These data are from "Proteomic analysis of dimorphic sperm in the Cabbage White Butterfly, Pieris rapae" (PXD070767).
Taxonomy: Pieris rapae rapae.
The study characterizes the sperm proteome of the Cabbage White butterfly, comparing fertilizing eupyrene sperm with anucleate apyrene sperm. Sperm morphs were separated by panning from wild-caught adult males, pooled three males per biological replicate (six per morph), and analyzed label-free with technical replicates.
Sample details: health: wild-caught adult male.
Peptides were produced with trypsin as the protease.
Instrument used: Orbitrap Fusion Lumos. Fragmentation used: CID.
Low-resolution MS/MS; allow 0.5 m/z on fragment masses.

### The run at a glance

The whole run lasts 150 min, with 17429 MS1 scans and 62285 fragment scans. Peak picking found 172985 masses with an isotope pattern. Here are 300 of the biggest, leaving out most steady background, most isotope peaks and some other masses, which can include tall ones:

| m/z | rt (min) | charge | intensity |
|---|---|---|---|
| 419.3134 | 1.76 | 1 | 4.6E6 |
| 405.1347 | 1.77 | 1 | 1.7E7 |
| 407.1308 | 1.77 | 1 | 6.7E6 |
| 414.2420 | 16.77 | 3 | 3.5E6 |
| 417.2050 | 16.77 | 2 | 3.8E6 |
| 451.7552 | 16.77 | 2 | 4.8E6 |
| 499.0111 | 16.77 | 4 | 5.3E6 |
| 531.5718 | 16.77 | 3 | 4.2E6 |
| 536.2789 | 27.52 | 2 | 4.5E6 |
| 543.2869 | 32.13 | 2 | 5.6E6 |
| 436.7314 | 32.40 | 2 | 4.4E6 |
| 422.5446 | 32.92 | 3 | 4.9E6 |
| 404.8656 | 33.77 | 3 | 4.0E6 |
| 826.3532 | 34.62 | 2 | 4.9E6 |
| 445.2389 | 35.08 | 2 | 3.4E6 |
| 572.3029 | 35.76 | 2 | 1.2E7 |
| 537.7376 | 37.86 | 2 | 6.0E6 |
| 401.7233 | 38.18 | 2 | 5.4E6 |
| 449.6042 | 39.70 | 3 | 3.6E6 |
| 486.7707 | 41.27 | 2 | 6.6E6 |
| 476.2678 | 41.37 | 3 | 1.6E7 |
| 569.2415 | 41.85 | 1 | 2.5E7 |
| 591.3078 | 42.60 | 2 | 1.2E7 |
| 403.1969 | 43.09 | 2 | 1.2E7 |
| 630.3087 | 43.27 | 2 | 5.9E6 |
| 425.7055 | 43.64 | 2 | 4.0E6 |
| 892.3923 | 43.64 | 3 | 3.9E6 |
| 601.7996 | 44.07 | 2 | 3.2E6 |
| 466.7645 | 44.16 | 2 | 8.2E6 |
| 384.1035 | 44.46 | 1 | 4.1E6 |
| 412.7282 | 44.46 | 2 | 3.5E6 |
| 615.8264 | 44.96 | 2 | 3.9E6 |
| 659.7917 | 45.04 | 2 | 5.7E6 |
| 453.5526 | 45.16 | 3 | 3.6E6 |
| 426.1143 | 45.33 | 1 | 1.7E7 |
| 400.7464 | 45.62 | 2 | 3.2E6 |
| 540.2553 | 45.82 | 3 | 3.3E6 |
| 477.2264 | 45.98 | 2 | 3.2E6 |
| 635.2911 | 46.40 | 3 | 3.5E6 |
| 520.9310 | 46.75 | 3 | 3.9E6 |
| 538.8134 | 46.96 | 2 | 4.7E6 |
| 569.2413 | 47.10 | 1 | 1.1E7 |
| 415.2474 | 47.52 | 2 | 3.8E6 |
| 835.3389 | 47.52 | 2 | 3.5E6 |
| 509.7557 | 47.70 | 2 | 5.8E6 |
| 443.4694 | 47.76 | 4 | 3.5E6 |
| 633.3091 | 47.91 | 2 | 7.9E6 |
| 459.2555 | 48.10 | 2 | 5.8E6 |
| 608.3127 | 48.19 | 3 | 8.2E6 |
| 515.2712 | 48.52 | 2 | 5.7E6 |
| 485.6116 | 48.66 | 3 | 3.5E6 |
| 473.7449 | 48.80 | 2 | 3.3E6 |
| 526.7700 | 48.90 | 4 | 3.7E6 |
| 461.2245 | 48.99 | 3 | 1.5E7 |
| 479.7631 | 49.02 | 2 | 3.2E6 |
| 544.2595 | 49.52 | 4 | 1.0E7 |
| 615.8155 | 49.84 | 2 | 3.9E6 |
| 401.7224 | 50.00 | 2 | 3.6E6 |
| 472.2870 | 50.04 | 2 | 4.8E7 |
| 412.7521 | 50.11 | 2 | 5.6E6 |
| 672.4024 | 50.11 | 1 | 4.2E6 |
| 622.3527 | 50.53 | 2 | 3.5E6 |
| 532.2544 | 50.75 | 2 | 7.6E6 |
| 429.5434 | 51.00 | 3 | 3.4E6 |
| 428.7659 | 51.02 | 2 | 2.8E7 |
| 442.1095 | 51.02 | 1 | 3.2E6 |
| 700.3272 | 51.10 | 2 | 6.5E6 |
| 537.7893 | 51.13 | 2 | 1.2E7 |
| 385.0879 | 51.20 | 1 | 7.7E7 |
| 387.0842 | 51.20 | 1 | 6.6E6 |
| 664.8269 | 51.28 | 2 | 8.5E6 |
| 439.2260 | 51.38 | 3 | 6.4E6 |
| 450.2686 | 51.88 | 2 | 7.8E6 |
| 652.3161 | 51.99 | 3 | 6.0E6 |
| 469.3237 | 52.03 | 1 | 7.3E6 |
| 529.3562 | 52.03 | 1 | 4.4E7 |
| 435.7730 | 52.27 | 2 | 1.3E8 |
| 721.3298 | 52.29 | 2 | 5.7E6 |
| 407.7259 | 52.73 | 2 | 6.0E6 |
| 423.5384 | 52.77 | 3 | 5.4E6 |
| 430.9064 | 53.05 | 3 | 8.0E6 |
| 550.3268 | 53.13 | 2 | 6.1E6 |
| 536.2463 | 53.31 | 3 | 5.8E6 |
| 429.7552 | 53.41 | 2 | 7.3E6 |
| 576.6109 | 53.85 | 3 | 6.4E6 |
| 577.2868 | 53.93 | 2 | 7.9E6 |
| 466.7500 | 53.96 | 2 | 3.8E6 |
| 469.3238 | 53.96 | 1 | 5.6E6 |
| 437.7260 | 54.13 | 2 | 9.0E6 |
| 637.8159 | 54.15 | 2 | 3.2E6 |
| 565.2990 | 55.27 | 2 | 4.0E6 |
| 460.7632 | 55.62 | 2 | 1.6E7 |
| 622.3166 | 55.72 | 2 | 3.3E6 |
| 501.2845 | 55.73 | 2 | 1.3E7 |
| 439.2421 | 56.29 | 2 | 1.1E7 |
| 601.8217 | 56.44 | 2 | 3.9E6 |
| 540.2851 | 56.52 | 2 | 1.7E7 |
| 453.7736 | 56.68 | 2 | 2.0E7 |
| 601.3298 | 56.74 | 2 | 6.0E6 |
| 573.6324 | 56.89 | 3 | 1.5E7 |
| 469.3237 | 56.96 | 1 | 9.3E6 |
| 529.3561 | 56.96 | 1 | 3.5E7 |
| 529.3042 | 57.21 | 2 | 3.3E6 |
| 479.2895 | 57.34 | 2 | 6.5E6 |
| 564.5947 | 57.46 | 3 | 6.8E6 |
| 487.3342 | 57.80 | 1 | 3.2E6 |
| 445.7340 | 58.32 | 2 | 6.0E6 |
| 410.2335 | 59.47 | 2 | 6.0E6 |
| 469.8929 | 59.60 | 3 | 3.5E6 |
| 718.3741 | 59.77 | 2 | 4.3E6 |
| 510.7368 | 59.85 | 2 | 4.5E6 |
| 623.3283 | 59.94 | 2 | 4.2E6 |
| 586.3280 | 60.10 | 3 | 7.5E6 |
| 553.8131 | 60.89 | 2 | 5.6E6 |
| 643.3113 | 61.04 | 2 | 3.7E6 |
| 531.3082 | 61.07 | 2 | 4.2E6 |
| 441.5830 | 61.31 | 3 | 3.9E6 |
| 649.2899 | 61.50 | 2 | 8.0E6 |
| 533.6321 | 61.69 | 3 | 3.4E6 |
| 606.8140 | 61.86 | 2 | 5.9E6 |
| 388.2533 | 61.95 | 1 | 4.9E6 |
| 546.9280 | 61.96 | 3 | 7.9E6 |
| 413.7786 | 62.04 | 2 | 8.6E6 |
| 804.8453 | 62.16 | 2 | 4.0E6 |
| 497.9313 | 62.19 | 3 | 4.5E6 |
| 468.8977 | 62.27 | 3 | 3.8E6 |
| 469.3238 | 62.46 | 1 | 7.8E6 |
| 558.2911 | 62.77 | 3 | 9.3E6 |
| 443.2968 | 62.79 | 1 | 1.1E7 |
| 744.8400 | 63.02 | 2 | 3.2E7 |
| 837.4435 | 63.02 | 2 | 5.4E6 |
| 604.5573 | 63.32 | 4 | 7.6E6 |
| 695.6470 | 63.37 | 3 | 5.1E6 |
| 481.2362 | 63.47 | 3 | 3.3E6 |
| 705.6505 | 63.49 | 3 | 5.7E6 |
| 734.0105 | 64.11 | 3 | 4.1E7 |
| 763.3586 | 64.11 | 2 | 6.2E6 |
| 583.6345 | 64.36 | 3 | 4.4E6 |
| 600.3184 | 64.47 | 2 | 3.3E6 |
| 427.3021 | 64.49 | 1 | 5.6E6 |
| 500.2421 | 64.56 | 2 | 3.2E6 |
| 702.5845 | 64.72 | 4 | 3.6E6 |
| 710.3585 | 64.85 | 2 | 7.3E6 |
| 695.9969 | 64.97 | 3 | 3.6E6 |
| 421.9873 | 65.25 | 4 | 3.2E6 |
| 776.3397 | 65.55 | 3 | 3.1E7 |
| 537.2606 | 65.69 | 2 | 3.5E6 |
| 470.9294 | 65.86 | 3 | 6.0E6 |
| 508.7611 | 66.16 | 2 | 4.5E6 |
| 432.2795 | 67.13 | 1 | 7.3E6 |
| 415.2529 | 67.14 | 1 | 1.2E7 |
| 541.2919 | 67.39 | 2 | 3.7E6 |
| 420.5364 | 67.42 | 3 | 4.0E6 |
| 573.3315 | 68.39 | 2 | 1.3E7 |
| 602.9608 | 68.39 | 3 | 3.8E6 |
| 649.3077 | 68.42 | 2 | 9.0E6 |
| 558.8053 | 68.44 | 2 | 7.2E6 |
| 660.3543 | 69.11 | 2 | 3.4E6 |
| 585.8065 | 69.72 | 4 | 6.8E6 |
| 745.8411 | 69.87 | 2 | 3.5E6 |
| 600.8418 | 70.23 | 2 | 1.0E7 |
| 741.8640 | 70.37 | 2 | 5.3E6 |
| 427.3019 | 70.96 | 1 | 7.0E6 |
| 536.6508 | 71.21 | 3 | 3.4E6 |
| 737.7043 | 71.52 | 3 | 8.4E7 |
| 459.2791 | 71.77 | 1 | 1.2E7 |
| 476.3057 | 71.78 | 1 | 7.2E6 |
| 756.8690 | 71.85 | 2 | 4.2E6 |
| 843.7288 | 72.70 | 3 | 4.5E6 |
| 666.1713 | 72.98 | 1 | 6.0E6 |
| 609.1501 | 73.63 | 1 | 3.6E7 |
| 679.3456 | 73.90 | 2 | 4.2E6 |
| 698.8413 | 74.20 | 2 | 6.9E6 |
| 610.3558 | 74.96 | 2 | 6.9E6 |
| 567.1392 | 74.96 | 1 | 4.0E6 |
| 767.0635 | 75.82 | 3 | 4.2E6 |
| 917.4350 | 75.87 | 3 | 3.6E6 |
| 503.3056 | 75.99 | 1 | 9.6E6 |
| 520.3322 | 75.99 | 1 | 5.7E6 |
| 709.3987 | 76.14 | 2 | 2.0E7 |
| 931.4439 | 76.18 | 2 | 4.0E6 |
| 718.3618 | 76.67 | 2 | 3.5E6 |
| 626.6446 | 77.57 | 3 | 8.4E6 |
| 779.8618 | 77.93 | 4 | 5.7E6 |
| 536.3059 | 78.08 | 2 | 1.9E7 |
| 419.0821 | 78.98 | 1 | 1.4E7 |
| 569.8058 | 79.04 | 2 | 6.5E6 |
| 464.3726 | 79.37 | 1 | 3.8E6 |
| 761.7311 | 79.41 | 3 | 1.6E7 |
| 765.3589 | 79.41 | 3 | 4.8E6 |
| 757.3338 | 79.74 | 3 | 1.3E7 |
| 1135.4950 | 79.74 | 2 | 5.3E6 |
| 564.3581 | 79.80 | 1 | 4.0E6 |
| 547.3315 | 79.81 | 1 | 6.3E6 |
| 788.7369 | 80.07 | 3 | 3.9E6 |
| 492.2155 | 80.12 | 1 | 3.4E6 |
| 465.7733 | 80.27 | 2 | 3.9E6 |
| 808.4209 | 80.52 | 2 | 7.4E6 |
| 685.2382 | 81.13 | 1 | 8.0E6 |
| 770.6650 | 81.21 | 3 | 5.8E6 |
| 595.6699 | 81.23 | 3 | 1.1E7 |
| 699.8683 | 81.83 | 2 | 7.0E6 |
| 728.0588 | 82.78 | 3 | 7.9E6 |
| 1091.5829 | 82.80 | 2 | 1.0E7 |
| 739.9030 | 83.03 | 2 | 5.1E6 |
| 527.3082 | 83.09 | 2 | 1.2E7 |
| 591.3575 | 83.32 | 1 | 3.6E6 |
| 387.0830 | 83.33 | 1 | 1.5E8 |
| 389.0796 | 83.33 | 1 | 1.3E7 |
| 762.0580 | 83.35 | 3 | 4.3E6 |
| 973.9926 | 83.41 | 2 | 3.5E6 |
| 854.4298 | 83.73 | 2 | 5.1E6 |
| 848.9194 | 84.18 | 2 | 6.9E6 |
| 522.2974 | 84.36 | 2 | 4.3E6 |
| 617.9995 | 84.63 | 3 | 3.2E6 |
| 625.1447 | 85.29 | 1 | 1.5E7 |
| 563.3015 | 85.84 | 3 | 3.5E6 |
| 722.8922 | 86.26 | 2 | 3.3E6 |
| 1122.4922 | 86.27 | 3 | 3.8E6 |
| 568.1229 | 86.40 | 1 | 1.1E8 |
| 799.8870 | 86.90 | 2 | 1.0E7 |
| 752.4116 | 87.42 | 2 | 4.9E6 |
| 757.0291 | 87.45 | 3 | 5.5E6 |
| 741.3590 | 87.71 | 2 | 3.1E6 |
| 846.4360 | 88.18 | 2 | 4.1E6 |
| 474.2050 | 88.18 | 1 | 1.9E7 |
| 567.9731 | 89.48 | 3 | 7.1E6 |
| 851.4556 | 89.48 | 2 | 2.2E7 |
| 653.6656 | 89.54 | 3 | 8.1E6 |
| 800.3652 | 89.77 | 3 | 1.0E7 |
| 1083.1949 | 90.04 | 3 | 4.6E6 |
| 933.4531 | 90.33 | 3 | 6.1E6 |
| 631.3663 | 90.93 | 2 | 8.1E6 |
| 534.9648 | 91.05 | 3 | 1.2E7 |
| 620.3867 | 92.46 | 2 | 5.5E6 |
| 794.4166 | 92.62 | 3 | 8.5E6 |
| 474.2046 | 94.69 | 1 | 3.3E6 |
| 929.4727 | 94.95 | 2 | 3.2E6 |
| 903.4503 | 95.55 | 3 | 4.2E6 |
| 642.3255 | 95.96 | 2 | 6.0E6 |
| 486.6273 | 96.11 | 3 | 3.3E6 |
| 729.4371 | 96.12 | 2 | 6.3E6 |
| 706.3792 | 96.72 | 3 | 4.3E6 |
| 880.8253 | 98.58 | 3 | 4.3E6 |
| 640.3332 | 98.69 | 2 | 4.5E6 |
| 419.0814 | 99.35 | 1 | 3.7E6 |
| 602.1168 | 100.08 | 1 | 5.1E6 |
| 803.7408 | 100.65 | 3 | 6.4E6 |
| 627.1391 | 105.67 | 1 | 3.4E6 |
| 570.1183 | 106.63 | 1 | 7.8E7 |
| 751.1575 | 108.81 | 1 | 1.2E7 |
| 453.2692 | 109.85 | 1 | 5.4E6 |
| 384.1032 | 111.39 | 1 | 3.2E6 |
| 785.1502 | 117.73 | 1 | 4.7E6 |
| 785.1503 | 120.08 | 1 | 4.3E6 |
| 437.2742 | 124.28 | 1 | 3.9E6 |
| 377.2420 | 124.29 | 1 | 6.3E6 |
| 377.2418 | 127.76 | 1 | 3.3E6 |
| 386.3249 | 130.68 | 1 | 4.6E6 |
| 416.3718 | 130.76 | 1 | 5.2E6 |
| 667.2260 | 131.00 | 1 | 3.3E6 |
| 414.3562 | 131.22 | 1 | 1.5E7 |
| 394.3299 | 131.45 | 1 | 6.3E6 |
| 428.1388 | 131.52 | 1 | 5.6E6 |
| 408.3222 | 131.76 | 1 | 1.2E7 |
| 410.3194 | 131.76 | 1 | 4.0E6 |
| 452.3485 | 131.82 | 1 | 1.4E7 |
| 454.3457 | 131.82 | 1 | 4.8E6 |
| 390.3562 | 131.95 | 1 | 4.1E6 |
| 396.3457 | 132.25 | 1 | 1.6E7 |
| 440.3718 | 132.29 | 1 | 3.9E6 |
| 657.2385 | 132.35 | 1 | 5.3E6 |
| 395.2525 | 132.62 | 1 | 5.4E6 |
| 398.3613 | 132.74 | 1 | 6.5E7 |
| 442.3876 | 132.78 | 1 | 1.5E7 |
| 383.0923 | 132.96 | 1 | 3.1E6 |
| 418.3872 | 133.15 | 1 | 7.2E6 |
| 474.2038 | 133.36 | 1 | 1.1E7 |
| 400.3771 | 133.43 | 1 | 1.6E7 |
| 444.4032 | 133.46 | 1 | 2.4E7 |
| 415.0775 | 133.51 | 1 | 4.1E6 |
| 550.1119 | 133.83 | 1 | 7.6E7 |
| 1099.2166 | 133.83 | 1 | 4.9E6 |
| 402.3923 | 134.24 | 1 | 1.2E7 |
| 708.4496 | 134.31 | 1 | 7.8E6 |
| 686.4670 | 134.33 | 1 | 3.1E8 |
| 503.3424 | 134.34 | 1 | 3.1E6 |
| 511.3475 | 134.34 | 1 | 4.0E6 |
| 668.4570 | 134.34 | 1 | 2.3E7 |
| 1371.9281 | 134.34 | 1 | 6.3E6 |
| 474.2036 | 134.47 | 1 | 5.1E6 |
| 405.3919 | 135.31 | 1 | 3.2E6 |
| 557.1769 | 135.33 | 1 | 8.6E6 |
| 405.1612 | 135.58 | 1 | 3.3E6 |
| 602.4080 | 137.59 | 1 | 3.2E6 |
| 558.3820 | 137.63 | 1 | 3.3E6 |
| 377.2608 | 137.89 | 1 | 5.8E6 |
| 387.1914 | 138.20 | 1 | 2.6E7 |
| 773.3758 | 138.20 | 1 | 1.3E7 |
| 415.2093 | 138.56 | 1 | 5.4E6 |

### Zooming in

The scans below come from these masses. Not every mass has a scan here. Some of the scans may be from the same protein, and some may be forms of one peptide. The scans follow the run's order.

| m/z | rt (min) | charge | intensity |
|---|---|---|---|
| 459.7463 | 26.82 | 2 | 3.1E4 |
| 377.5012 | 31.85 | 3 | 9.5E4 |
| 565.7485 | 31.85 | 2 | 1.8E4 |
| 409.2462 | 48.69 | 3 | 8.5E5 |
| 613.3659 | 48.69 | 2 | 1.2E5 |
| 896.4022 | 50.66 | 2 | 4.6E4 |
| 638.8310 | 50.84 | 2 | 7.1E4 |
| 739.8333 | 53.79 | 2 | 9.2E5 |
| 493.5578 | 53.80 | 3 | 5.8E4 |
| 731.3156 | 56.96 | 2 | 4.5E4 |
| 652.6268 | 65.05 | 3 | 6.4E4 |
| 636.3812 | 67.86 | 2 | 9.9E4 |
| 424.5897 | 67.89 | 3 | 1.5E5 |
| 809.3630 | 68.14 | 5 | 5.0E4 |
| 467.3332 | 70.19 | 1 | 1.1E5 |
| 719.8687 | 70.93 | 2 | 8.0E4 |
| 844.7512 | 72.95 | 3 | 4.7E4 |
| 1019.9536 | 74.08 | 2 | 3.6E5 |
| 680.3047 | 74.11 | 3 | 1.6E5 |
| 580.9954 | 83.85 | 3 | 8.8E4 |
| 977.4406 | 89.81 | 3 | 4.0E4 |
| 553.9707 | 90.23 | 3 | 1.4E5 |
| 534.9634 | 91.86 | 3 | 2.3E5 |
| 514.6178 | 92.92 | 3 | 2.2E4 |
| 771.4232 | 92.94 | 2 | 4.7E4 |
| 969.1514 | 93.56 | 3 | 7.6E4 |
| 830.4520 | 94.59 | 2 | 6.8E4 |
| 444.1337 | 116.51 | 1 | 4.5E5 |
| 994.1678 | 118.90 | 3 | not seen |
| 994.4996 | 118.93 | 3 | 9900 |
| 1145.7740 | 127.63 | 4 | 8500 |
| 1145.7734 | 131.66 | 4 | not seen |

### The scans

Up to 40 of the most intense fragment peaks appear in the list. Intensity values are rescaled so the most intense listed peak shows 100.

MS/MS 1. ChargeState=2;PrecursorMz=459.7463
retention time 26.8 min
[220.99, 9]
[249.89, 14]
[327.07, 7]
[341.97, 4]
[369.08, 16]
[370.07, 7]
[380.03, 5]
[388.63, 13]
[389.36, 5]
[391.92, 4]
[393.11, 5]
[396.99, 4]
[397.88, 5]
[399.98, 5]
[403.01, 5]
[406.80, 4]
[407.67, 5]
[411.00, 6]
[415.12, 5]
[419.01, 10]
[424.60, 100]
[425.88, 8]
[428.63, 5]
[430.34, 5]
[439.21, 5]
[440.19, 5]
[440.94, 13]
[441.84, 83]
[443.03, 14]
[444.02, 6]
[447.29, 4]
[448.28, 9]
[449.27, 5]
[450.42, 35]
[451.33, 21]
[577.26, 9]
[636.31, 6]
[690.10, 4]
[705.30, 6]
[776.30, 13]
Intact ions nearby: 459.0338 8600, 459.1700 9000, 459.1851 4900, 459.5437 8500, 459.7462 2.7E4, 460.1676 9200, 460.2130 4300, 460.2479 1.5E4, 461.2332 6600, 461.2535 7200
Peptide: AAAQETLSK
Estimated probability: 0.98
Ions assigned: 341.97 b4, 388.63 y7++, 424.60 y8++, 430.34 y4-H2O, 448.28 y4, 450.42 p-H2O++, 577.26 y5, 705.30 y6, 776.30 y7

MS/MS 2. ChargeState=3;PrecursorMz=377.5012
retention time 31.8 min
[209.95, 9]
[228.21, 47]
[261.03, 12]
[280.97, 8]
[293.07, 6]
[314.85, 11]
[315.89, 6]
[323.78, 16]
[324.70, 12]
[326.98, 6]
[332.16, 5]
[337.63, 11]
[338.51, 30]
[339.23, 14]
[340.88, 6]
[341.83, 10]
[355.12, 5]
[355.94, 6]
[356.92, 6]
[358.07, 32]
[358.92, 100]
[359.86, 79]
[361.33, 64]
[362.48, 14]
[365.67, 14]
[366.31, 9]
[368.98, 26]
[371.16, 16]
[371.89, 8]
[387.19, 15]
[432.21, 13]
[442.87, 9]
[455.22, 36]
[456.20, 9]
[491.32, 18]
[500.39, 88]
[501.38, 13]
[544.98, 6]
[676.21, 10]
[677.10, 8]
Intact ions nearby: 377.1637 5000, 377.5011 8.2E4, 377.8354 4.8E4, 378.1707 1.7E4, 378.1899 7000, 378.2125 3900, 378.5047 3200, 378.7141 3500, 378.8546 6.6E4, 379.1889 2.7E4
Peptide: MDHYEPPGGK
Estimated probability: 0.99
Ions assigned: 228.21 y5++, 261.03 y3, 338.51 b5++, 355.94 a3, 358.07 y4, 387.19 b6++, 442.87 y8++, 455.22 y5, 456.20 y5 isotope, 491.32 y9-H2O++, 500.39 y9++, 676.21 b5

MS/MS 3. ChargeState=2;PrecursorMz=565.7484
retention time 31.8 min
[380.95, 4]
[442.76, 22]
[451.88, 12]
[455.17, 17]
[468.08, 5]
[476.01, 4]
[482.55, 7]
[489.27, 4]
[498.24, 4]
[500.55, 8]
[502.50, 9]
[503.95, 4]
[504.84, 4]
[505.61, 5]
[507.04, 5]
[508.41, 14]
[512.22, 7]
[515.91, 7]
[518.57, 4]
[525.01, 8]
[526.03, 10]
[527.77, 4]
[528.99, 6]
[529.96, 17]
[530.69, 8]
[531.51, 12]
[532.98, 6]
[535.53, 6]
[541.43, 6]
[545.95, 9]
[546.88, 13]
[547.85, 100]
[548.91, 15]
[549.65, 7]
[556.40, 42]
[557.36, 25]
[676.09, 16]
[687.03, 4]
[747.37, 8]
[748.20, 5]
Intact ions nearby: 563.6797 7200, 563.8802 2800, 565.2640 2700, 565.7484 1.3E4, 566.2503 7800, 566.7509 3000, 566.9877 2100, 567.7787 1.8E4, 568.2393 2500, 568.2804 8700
The same neutral mass as scan 2, in a different charge state and at about the same time. The peaks in common include scan 2's b5, y5 and y8++.
Peptide: MDHYEPPGGK
Estimated probability: 0.98
Ions assigned: 442.76 y8++, 455.17 y5, 546.88 b4, 556.40 p-H2O++, 676.09 b5, 747.37 y7

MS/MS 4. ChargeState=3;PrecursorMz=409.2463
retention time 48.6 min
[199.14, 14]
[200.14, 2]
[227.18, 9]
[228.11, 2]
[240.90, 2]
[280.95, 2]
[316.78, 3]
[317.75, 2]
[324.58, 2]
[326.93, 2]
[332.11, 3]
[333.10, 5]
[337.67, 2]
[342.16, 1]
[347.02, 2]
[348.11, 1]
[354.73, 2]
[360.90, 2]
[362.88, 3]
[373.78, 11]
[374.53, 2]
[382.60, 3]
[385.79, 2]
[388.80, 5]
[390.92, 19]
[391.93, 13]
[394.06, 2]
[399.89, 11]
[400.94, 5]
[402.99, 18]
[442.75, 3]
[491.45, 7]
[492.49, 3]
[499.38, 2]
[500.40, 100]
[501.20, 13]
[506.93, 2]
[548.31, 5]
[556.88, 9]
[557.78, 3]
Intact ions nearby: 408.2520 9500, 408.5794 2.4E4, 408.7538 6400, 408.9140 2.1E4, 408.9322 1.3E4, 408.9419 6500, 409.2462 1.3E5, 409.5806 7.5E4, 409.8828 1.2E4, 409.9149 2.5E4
Peptide: LIDTGNIVRPK
Estimated probability: 0.98
Ions assigned: 199.14 a2, 227.18 b2, 442.75 y8++, 499.38 y4, 500.40 y9++ or b5, 556.88 y10++

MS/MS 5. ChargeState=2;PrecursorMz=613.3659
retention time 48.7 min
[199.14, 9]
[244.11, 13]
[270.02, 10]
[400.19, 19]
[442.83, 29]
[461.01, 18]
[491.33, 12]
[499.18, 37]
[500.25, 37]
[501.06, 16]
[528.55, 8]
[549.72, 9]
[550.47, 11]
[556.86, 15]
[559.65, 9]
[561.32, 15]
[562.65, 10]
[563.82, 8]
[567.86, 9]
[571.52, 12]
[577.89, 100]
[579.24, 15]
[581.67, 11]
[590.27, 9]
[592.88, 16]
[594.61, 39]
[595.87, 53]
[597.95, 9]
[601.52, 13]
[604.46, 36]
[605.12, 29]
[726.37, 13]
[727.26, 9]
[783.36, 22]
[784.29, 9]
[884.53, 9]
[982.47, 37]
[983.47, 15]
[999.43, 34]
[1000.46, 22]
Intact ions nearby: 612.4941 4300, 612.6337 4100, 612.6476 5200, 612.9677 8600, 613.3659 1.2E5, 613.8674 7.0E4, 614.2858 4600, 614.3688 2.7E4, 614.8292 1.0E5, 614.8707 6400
The same neutral mass as scan 4, in a different charge state and at about the same time. Recurring here: that scan's y4, y8++ and y10++.
Peptide: LIDTGNIVRPK
Estimated probability: 0.99
Ions assigned: 199.14 a2, 244.11 y2, 400.19 y3, 442.83 y8++, 499.18 y4, 500.25 b5 or y9++, 556.86 y10++, 604.46 p-H2O++, 726.37 y6, 783.36 y7, 784.29 y7 isotope, 884.53 y8, 982.47 b9, 983.47 b9 isotope, 999.43 y9, 1000.46 y9 isotope

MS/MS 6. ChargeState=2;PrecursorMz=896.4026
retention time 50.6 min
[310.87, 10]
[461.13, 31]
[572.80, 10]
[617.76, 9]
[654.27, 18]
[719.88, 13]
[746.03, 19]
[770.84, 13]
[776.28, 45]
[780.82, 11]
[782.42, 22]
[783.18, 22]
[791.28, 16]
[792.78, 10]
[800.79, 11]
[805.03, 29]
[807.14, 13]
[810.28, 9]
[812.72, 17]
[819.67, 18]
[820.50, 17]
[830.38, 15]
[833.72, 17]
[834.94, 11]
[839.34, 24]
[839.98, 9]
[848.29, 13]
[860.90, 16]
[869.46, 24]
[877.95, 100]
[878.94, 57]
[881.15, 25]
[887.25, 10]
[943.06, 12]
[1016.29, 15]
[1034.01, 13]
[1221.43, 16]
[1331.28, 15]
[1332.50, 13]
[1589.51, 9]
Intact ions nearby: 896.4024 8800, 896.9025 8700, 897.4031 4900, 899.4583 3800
Peptide: AIVDATGC[Carbamidomethyl]EVGGNSPC[Carbamidomethyl]GK
Estimated probability: 0.60
Ions assigned: 461.13 y4, 776.28 y8, 860.90 y17++, 887.25 p-H2O++, 1016.29 b10, 1221.43 y12, 1589.51 y16-H2O

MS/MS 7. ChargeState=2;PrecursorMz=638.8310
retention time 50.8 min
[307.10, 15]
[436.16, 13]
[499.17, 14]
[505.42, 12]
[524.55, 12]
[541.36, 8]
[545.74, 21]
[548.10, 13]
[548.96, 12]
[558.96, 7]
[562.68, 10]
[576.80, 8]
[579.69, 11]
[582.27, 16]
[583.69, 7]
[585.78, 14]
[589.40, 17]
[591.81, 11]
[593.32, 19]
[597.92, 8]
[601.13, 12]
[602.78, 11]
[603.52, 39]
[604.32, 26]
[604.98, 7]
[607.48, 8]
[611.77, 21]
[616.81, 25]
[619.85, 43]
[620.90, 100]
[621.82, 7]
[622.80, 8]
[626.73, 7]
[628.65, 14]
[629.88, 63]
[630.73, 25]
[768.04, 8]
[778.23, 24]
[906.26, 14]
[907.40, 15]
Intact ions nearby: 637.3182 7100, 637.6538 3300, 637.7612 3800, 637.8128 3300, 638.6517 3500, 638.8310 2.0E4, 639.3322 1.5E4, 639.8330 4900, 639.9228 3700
Peptide: VSALQTQLEC[Carbamidomethyl]K
Estimated probability: 0.99
Ions assigned: 307.10 y2, 436.16 y3, 499.17 b5, 545.74 y9++, 582.27 b6-H2O, 589.40 y10++, 629.88 p-H2O++, 778.23 y6, 906.26 y7

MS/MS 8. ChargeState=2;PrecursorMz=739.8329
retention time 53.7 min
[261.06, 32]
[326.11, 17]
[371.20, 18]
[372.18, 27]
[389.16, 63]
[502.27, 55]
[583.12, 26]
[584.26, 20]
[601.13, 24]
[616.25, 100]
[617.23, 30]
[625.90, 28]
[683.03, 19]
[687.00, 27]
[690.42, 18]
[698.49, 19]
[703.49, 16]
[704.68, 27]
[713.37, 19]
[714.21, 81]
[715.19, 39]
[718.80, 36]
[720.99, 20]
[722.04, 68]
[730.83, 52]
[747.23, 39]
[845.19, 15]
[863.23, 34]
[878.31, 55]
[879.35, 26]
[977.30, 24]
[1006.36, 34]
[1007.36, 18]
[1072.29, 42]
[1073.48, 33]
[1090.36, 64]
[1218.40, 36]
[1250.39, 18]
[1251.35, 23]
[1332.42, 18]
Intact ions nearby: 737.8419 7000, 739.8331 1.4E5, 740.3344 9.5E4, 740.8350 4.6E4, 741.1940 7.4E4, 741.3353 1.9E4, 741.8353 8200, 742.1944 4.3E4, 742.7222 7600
Peptide: EVDEQMMNIQNK
Estimated probability: 0.99
Ions assigned: 261.06 y2, 326.11 b3-H2O, 371.20 y3-H2O, 372.18 y3-NH3, 389.16 y3, 502.27 y4, 583.12 b5-H2O, 601.13 b5, 616.25 y5, 617.23 y5 isotope, 625.90 y10++, 714.21 b6-H2O, 715.19 b6-H2O isotope, 730.83 p-H2O++, 747.23 y6, 845.19 b7-H2O, 863.23 b7, 878.31 y7, 879.35 y7 isotope, 977.30 b8, 1006.36 y8, 1007.36 y8 isotope, 1090.36 b9, 1218.40 b10, 1250.39 y10, 1332.42 b11

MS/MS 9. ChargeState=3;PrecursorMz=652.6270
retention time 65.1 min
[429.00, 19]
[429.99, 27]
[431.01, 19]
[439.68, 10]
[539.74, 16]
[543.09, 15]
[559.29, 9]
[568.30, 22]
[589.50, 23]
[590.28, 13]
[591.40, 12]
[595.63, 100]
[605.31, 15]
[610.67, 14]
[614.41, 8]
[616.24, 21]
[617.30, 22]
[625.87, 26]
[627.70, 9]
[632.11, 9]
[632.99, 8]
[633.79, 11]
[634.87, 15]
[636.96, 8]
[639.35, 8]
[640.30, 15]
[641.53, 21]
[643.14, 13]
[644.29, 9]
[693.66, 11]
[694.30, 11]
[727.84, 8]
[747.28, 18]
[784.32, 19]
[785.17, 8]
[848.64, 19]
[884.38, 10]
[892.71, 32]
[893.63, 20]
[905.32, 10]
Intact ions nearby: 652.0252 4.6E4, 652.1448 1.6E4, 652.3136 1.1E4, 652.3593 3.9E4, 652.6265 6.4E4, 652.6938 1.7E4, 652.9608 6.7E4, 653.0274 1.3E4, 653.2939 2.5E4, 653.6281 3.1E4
Relative to scan 8, the neutral mass is about 477.21 Da heavier. Recurring here: scan 8's y5, y6 and y10++.
Peptide: MSMKEVDEQMMNIQNK
Estimated probability: 0.99
Ions assigned: 539.74 b9++, 568.30 y9++, 605.31 b10++, 616.24 y5, 625.87 y10++, 727.84 b12++, 747.28 y6, 784.32 b13++, 848.64 b14++, 905.32 b15++

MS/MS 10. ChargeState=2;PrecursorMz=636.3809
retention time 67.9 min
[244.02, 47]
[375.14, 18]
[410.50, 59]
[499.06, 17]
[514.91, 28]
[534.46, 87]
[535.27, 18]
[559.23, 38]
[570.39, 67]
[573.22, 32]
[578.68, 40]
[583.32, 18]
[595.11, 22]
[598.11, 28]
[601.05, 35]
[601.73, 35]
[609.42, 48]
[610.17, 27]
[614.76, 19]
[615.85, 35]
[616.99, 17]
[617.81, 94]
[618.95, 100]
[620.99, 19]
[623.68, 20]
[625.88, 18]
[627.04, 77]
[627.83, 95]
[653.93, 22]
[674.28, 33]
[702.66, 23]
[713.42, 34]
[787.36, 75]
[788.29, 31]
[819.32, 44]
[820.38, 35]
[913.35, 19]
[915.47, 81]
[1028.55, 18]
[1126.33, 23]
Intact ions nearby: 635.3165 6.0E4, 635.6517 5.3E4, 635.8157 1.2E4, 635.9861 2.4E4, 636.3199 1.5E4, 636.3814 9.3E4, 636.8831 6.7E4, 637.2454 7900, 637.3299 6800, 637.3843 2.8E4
Peptide: DQIKIDSIVLK
Estimated probability: 0.99
Ions assigned: 244.02 b2, 514.91 y9++, 559.23 y5, 578.68 y10++, 598.11 b5, 627.04 p-H2O++, 674.28 y6, 787.36 y7, 788.29 y7 isotope, 913.35 b8, 915.47 y8, 1028.55 y9

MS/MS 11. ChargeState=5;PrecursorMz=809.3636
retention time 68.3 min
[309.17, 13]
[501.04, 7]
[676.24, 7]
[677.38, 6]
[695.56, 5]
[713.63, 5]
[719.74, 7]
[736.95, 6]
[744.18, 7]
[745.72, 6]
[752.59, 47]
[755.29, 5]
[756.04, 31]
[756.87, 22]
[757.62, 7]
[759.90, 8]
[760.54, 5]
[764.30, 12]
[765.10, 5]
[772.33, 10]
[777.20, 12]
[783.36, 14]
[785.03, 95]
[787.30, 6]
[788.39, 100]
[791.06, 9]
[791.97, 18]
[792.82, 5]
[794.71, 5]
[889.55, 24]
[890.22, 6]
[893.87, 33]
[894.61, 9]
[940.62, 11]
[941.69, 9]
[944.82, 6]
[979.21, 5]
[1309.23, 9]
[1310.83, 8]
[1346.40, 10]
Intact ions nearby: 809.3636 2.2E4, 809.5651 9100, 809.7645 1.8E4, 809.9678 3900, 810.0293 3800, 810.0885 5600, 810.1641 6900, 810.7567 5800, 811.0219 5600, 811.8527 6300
Peptide: unassigned

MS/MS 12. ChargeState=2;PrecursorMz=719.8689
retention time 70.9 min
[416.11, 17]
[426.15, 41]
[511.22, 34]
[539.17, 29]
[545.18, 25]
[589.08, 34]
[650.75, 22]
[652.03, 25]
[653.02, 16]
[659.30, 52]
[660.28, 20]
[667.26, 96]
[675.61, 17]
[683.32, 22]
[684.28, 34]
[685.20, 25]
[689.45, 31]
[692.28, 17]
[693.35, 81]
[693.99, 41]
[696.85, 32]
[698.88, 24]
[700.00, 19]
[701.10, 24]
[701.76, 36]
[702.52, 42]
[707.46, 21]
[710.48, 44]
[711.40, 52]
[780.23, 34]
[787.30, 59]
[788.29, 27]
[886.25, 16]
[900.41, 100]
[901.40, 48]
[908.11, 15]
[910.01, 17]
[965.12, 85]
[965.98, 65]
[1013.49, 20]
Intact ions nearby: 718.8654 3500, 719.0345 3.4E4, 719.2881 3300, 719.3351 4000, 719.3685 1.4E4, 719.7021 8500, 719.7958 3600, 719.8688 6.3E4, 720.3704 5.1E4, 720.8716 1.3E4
Peptide: FDYILQNEQIR
Estimated probability: 0.99
Ions assigned: 416.11 y3, 426.15 b3, 511.22 a4, 539.17 b4, 545.18 y4, 659.30 y5, 660.28 y5 isotope, 780.23 b6, 787.30 y6, 788.29 y6 isotope, 900.41 y7, 901.40 y7 isotope, 1013.49 y8

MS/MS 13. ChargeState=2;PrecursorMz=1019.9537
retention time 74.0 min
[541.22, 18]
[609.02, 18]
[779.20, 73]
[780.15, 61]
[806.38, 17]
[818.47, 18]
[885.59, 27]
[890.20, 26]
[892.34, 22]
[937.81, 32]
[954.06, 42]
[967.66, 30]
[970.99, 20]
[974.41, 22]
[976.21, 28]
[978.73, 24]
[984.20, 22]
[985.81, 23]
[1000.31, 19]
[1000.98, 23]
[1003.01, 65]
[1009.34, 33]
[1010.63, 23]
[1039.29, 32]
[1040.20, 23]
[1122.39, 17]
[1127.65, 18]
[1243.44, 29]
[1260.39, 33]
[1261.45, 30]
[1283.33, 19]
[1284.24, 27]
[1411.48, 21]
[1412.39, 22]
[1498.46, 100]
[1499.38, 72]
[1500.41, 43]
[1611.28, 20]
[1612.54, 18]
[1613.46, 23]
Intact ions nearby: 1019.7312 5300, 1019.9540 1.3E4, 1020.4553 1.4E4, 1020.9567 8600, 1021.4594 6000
Peptide: EANILSQDEFIC[Carbamidomethyl]EEGER
Estimated probability: 0.90
Ions assigned: 541.22 b5, 779.20 y6, 806.38 y13++, 892.34 y7, 1000.31 b9, 1010.63 p-H2O++, 1039.29 y8, 1040.20 y8 isotope, 1243.44 b11-NH3, 1260.39 b11, 1261.45 b11 isotope, 1283.33 y10, 1411.48 y11, 1412.39 y11 isotope, 1498.46 y12, 1499.38 y12 isotope

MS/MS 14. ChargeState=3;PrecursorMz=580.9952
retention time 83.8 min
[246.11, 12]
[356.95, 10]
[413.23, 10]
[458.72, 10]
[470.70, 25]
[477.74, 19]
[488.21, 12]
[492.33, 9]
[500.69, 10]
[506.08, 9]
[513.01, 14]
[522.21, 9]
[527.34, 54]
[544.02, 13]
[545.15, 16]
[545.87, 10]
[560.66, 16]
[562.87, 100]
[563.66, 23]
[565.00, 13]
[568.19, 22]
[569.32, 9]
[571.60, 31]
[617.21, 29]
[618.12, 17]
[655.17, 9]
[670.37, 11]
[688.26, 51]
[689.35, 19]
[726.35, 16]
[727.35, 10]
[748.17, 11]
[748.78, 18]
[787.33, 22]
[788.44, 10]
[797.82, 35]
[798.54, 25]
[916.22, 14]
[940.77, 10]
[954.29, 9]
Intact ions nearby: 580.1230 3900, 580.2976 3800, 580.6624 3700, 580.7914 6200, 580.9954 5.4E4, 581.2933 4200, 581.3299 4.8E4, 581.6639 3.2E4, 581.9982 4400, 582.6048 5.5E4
Peptide: AKAEAAIAVEVAEEIVK
Estimated probability: 0.99
Ions assigned: 246.11 y2, 413.23 b9++, 458.72 y8++, 477.74 b10++, 488.21 y4, 527.34 b11++, 544.02 y10++, 562.87 b12++, 617.21 y5, 655.17 b7, 688.26 y6, 689.35 y6 isotope, 726.35 b8, 748.78 b15++, 787.33 y7, 788.44 y7 isotope, 797.82 b16++

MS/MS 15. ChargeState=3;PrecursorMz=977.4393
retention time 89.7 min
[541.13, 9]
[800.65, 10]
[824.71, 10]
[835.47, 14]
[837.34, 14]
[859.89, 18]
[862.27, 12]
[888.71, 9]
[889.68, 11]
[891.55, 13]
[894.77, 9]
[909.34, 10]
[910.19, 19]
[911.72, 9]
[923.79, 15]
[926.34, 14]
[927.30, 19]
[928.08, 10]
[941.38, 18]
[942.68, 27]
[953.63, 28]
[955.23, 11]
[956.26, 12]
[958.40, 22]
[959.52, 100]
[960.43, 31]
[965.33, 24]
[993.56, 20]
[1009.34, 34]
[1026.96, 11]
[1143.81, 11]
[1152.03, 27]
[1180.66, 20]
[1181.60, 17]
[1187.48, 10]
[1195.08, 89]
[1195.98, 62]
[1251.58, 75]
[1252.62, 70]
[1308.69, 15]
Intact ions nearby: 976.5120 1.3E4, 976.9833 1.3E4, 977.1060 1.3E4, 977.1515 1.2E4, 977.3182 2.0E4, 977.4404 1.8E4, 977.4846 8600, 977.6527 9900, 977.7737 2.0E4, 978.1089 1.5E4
Peptide: EANILSQDEFIC[Carbamidomethyl]EEGERVVC[Carbamidomethyl]DFNR selected as M+1
Estimated probability: 0.70
Next best: EANILSQ[Deamidated]DEFIC[Carbamidomethyl]EEGERVVC[Carbamidomethyl]DFNR, 0.05
Ions assigned for the leading candidate: 541.13 b5, 835.47 y13++, 909.34 y7, 965.33 y15++, 1195.08 y19++, 1251.58 y10, 1252.62 y10 isotope

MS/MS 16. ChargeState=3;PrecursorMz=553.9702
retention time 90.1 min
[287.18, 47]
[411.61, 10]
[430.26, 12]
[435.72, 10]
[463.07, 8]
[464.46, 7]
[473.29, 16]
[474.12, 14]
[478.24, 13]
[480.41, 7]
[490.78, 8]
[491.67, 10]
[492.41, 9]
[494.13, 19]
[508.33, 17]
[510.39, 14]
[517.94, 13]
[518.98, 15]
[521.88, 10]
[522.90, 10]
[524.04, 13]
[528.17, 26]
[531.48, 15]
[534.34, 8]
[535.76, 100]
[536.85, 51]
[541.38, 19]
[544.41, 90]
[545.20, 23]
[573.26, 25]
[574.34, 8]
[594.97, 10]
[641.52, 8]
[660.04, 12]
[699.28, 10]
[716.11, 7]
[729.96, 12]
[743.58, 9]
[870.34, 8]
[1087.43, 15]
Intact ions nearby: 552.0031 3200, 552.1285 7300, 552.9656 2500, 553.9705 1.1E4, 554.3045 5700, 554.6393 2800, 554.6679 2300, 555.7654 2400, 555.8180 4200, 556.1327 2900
Peptide: [Carbamidomethyl]-LHFFIPGFAPLTSR
Estimated probability: 0.30
Ions assigned: 287.18 y5++, 435.72 b7++, 464.46 y9-H2O++, 473.29 y9++, 535.76 b9-H2O++ or b9-NH3++, 544.41 b9++, 573.26 y5, 574.34 y5 isotope, 743.58 b13++, 1087.43 b9

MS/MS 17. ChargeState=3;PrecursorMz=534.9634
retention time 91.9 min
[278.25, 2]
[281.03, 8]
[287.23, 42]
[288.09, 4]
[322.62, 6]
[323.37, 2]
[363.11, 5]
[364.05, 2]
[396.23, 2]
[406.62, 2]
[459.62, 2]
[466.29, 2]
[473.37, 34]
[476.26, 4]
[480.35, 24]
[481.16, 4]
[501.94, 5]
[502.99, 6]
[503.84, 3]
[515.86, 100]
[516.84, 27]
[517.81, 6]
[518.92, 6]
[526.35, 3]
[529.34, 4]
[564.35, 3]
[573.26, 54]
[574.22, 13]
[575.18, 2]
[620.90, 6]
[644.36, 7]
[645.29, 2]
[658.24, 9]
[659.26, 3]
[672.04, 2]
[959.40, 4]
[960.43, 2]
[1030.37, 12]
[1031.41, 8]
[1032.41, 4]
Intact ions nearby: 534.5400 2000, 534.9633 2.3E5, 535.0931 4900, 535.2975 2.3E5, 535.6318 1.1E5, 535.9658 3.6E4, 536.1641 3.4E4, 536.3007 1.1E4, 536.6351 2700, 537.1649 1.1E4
Peptide: LHFFIPGFAPLTSR
Estimated probability: 0.99
Ions assigned: 287.23 y5++, 322.62 y6++, 363.11 y3, 473.37 y9++, 476.26 y4, 480.35 b8++, 515.86 b9++, 564.35 b10++, 573.26 y5, 574.22 y5 isotope, 620.90 b11++, 644.36 y6, 645.29 y6 isotope, 658.24 b5, 659.26 b5 isotope, 959.40 b8, 960.43 b8 isotope, 1030.37 b9, 1031.41 b9 isotope

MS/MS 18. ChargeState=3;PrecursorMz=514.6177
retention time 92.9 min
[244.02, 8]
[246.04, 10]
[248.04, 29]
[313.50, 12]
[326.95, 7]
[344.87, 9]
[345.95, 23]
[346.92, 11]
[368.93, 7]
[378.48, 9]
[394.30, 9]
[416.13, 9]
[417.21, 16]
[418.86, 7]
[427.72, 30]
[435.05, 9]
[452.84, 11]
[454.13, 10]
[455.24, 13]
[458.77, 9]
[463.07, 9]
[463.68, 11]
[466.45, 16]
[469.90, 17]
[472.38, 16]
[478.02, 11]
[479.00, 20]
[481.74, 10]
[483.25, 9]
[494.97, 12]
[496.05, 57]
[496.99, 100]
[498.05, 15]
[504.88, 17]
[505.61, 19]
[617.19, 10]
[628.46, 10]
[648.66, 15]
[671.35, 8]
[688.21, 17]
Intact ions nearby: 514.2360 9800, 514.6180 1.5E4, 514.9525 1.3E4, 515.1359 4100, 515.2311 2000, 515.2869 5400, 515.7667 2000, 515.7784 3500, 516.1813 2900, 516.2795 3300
Relative to scan 14, the neutral mass is about 199.13 Da lighter. Recurring here: that scan's y2, y5, y6 and y8++. Moved by the same mass, divided by the ion's charge: scan 14's b9++ to 313.50 (b7++ here), b11++ to 427.72 (b9++ here), b12++ to 463.07 (b10++ here).
Peptide: AEAAIAVEVAEEIVK
Estimated probability: 0.90
Ions assigned: 244.02 a3, 246.04 y2, 313.50 b7++, 368.93 b8-H2O++, 394.30 y7++, 418.86 b9-H2O++, 427.72 b9++, 458.77 y8++, 463.07 b10++, 617.19 y5, 648.66 b13++, 688.21 y6

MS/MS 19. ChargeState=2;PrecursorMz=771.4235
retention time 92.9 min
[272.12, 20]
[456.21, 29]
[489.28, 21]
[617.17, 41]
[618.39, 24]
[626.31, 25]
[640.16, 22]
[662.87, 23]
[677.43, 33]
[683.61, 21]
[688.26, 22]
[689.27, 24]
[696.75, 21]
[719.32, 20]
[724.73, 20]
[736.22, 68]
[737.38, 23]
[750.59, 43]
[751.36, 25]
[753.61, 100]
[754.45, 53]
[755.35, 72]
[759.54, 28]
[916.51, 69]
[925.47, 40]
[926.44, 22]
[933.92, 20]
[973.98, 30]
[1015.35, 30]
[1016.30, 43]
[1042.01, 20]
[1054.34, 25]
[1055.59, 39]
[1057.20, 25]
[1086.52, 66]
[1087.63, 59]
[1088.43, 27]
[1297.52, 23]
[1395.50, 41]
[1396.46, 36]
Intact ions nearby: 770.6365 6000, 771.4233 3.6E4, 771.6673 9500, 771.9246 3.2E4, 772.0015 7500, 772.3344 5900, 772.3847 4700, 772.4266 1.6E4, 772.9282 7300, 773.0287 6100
Relative to scan 14, the neutral mass is about 199.13 Da lighter. Shared peaks include that scan's y5 and y6. Shifted by that mass: that scan's b7 to 456.21 (b5 here).
Peptide: AEAAIAVEVAEEIVK
Estimated probability: 0.99
Ions assigned: 272.12 b3, 456.21 b5, 617.17 y5, 626.31 b7, 688.26 y6, 736.22 y14++, 755.35 b8, 916.51 y8, 925.47 b10, 926.44 b10 isotope, 1054.34 b11, 1086.52 y10

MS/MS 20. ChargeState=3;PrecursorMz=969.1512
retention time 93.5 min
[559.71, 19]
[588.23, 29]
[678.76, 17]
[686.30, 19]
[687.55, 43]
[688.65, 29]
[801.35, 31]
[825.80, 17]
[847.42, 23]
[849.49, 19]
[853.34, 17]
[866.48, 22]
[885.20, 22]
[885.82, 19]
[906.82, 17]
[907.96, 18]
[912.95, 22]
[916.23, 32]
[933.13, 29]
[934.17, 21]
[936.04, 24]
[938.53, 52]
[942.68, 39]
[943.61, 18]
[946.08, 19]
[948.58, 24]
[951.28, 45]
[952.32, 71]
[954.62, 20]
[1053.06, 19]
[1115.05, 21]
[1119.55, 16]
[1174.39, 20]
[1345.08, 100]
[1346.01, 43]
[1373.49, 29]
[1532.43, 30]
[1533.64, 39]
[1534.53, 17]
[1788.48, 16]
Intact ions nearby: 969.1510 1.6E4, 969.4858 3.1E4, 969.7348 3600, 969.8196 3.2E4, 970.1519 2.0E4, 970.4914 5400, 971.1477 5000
Peptide: FASEPLGGLTSLTEEPTGPGYGLQDGLKA
Estimated probability: 0.60
Ions assigned: 559.71 y11++, 588.23 y12++, 687.55 y14++, 801.35 y8, 885.20 b18-H2O++, 942.68 b19++, 1053.06 b21++, 1345.08 b27++, 1373.49 y14, 1532.43 b15

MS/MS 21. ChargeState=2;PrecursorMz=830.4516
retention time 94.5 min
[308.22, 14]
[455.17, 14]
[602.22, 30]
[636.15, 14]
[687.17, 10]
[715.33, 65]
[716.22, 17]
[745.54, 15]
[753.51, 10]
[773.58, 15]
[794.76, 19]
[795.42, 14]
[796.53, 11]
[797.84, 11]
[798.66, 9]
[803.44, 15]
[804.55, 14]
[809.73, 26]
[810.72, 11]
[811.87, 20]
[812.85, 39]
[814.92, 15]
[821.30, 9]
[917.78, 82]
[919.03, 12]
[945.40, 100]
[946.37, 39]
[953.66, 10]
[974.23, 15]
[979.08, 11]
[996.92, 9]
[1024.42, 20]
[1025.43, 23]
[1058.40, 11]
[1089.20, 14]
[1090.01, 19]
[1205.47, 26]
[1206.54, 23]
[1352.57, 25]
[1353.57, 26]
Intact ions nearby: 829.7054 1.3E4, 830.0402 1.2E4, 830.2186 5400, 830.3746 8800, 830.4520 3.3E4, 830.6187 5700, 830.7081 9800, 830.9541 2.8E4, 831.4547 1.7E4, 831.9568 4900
Peptide: [Carbamidomethyl]-LHFFIPGFAPLTSR
Estimated probability: 0.40
Ions assigned: 308.22 b2, 455.17 b3, 602.22 b4, 715.33 b5, 716.22 b5 isotope, 745.54 y13++, 821.30 p-H2O++, 945.40 y9, 946.37 y9 isotope, 1058.40 y10, 1205.47 y11, 1206.54 y11 isotope, 1352.57 y12

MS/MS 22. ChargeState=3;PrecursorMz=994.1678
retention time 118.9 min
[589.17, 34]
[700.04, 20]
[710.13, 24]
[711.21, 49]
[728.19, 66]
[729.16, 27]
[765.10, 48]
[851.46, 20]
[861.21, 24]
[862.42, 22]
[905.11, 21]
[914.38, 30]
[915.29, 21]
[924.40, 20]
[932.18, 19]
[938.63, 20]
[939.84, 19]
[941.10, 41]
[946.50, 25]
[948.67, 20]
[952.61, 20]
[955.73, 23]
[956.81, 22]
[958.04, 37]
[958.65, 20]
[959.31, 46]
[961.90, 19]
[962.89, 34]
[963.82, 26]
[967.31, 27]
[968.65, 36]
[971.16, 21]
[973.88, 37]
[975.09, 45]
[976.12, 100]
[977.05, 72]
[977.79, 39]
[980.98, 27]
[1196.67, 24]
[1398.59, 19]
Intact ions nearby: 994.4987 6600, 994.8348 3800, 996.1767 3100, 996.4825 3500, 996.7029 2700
Peptide: IEQNFNVFDFQLSPEDLELIATLER
Estimated probability: 0.60
Ions assigned: 589.17 y5, 700.04 y12++, 905.11 b15++, 962.89 b16++, 1196.67 b20++, 1398.59 y12

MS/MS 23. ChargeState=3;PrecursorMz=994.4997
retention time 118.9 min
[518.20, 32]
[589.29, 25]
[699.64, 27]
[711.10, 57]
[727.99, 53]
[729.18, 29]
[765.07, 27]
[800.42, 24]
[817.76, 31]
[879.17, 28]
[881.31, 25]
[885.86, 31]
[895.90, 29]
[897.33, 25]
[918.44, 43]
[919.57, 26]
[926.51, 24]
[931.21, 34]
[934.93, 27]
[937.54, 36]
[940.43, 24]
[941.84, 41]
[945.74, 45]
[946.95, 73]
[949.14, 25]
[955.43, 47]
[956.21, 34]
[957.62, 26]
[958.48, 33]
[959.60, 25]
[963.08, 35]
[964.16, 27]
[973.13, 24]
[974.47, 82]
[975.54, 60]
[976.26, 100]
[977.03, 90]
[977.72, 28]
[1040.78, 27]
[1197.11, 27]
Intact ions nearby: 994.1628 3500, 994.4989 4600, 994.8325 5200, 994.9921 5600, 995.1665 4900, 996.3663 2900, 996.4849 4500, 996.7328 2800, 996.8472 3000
Peptide: IEQNFN[Deamidated]VFDFQLSPEDLELIATLER
Estimated probability: 0.15
Next best: IEQNFNVFDFQLSPEDLELIATLER selected as M+1, 0.10; IEQN[Deamidated]FNVFDFQLSPEDLELIATLER, 0.10
Ions assigned for the leading candidate: 518.20 y4, 589.29 y5, 800.42 y14++, 926.51 y8-H2O, 937.54 y16++, 963.08 b16++, 1197.11 b20++

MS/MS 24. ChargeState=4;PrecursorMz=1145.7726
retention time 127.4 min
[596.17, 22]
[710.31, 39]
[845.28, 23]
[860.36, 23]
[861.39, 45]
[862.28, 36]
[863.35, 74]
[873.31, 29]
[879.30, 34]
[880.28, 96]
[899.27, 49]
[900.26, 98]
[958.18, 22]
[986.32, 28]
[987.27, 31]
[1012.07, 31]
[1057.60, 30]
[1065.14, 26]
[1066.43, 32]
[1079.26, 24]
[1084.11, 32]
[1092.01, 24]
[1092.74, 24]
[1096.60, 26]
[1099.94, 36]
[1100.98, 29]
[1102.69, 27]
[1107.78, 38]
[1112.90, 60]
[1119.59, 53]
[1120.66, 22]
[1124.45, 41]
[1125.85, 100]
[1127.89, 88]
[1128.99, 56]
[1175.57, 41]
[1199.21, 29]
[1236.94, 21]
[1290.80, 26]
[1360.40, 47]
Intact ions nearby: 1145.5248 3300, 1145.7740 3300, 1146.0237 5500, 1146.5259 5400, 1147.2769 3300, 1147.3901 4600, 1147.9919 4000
Peptide: VSDTVVEPYNATLSVHQLVENTDESYC[Carbamidomethyl]IDN[Deamidated]EALYDIC[Carbamidomethyl]FR
Estimated probability: 0.25
Next best: VSDTVVEPYNATLSVHQLVEN[Deamidated]TDESYC[Carbamidomethyl]IDNEALYDIC[Carbamidomethyl]FR, 0.10; VSDTVVEPYNATLSVHQ[Deamidated]LVENTDESYC[Carbamidomethyl]IDNEALYDIC[Carbamidomethyl]FR, 0.05; VSDTVVEPYN[Deamidated]ATLSVHQLVENTDESYC[Carbamidomethyl]IDNEALYDIC[Carbamidomethyl]FR, 0.05
Ions assigned for the leading candidate: 710.31 y5, 845.28 y13++, 873.31 y6, 986.32 y7, 1057.60 y8, 1092.01 b20++, 1092.74 y17++, 1175.57 b11, 1199.21 b22++, 1360.40 y34+++

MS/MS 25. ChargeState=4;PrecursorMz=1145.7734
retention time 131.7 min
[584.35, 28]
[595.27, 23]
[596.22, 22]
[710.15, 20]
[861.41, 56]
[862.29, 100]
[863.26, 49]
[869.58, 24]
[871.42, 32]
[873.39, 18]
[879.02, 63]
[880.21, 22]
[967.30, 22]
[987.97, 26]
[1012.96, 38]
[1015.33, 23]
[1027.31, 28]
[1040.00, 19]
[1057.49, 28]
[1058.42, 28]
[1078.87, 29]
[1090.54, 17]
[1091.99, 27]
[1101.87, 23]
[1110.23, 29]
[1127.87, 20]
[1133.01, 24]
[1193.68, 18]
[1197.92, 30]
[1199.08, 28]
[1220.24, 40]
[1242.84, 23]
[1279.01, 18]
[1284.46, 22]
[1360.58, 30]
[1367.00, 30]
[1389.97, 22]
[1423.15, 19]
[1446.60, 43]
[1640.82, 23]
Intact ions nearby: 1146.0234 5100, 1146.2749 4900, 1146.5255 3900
Peptide: VSDTVVEPYN[Deamidated]ATLSVHQLVENTDESYC[Carbamidomethyl]IDNEALYDIC[Carbamidomethyl]FR
Estimated probability: 0.25
Next best: VSDTVVEPYNATLSVHQLVEN[Deamidated]TDESYC[Carbamidomethyl]IDNEALYDIC[Carbamidomethyl]FR, 0.20; VSDTVVEPYNATLSVHQ[Deamidated]LVENTDESYC[Carbamidomethyl]IDNEALYDIC[Carbamidomethyl]FR, 0.15; VSDTVVEPYNATLSVHQLVENTDESYC[Carbamidomethyl]IDN[Deamidated]EALYDIC[Carbamidomethyl]FR, 0.10
Ions assigned for the leading candidate: 595.27 y4, 710.15 y5, 873.39 y6, 1057.49 y8, 1091.99 b20++ or y17++, 1101.87 y27+++, 1197.92 y30+++, 1284.46 y32+++, 1360.58 y34+++, 1446.60 b26++, 1640.82 b29++

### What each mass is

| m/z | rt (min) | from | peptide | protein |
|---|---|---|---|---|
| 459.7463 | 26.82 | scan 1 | AAAQETLSK | F-ATPase delta subunit (A0A821SQ32) |
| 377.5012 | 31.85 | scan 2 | MDHYEPPGGK | Uncharacterized protein (A0A9P0TEK3) |
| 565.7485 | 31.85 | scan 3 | MDHYEPPGGK | Uncharacterized protein (A0A9P0TEK3) |
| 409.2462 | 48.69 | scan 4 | LIDTGNIVRPK | Uncharacterized protein (A0A9P0TEK3) |
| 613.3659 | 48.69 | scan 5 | LIDTGNIVRPK | Uncharacterized protein (A0A9P0TEK3) |
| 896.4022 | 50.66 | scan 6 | AIVDATGC[Carbamidomethyl]EVGGNSPC[Carbamidomethyl]GK (uncertain) | NADH dehydrogenase [ubiquinone] flavoprotein 2, mitochondrial (A0A9P0TJN1), if the peptide is right |
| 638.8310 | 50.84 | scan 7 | VSALQTQLEC[Carbamidomethyl]K | Uncharacterized protein (A0A9P0TN67) |
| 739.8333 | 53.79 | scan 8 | EVDEQMMNIQNK | Tubulin beta chain (A0A9P0TPY5) |
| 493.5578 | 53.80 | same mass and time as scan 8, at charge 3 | EVDEQMMNIQNK | Tubulin beta chain (A0A9P0TPY5) |
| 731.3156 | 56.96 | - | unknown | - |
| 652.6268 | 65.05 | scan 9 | MSMKEVDEQMMNIQNK | Tubulin beta chain (A0A9P0TPY5) |
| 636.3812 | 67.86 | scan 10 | DQIKIDSIVLK | Uncharacterized protein (A0A9P0TEK3) |
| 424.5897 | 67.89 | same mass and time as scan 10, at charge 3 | DQIKIDSIVLK | Uncharacterized protein (A0A9P0TEK3) |
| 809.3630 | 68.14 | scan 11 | unknown | - |
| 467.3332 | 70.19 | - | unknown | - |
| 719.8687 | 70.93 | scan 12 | FDYILQNEQIR | Uncharacterized protein (A0A9P0TN67) |
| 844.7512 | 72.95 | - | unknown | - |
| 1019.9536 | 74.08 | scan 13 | EANILSQDEFIC[Carbamidomethyl]EEGER | Uncharacterized protein (A0A9P0TEK3) |
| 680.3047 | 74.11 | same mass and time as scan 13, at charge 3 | EANILSQDEFIC[Carbamidomethyl]EEGER | Uncharacterized protein (A0A9P0TEK3) |
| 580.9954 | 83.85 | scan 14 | AKAEAAIAVEVAEEIVK | F-ATPase delta subunit (A0A821SQ32) |
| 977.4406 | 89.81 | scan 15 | EANILSQDEFIC[Carbamidomethyl]EEGERVVC[Carbamidomethyl]DFNR selected as M+1 (uncertain) | Uncharacterized protein (A0A9P0TEK3), if the peptide is right |
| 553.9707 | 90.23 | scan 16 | [Carbamidomethyl]-LHFFIPGFAPLTSR (only a guess) | Tubulin beta chain (A0A9P0TPY5), if the peptide is right |
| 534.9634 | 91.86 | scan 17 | LHFFIPGFAPLTSR | Tubulin beta chain (A0A9P0TPY5) |
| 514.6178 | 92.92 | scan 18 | AEAAIAVEVAEEIVK | F-ATPase delta subunit (A0A821SQ32) |
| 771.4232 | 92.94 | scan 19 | AEAAIAVEVAEEIVK | F-ATPase delta subunit (A0A821SQ32) |
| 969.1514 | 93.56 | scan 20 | FASEPLGGLTSLTEEPTGPGYGLQDGLKA (uncertain) | NADH dehydrogenase [ubiquinone] flavoprotein 2, mitochondrial (A0A9P0TJN1), if the peptide is right |
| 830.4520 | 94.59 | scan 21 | [Carbamidomethyl]-LHFFIPGFAPLTSR (only a guess) | Tubulin beta chain (A0A9P0TPY5), if the peptide is right |
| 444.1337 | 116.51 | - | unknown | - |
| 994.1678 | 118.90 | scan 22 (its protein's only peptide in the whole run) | IEQNFNVFDFQLSPEDLELIATLER (uncertain) | NADP-dependent oxidoreductase domain-containing protein (A0A9P0TL82), if the peptide is right (rests on one peptide) |
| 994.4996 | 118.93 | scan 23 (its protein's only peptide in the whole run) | IEQNFN[Deamidated]VFDFQLSPEDLELIATLER (only a guess) | NADP-dependent oxidoreductase domain-containing protein (A0A9P0TL82), if the peptide is right (rests on one peptide) |
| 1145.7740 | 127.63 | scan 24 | VSDTVVEPYNATLSVHQLVENTDESYC[Carbamidomethyl]IDN[Deamidated]EALYDIC[Carbamidomethyl]FR (only a guess) | Tubulin beta chain (A0A9P0TPY5), if the peptide is right |
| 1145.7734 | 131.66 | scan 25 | VSDTVVEPYN[Deamidated]ATLSVHQLVENTDESYC[Carbamidomethyl]IDNEALYDIC[Carbamidomethyl]FR (only a guess) | Tubulin beta chain (A0A9P0TPY5), if the peptide is right |

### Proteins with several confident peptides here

- Scans 1, 14, 18 and 19: 3 peptides of F-ATPase delta subunit (PMACD_LOCUS8038, A0A821SQ32, Pieris macdunnoughi). These scans cover residues 122-130 and 143-159 of its 163 residues.
- Scans 2, 3, 4, 5, 10 and 13: 4 peptides of Uncharacterized protein (PIBRA_LOCUS3672, A0A9P0TEK3, Pieris brassicae). These scans cover residues 127-154, 173-183 and 210-219 of its 251 residues. Scan 15 may belong here too.
- Scans 7 and 12: 2 peptides of Uncharacterized protein (PIBRA_LOCUS11387, A0A9P0TN67, Pieris brassicae). These scans cover residues 99-109 and 125-135 of its 660 residues.
- Scans 8, 9 and 17: 3 peptides of Tubulin beta chain (PIBRA_LOCUS9091, A0A9P0TPY5, Pieris brassicae). These scans cover residues 263-276 and 321-336 of its 447 residues. Scans 16, 21, 24 and 25 may belong here too.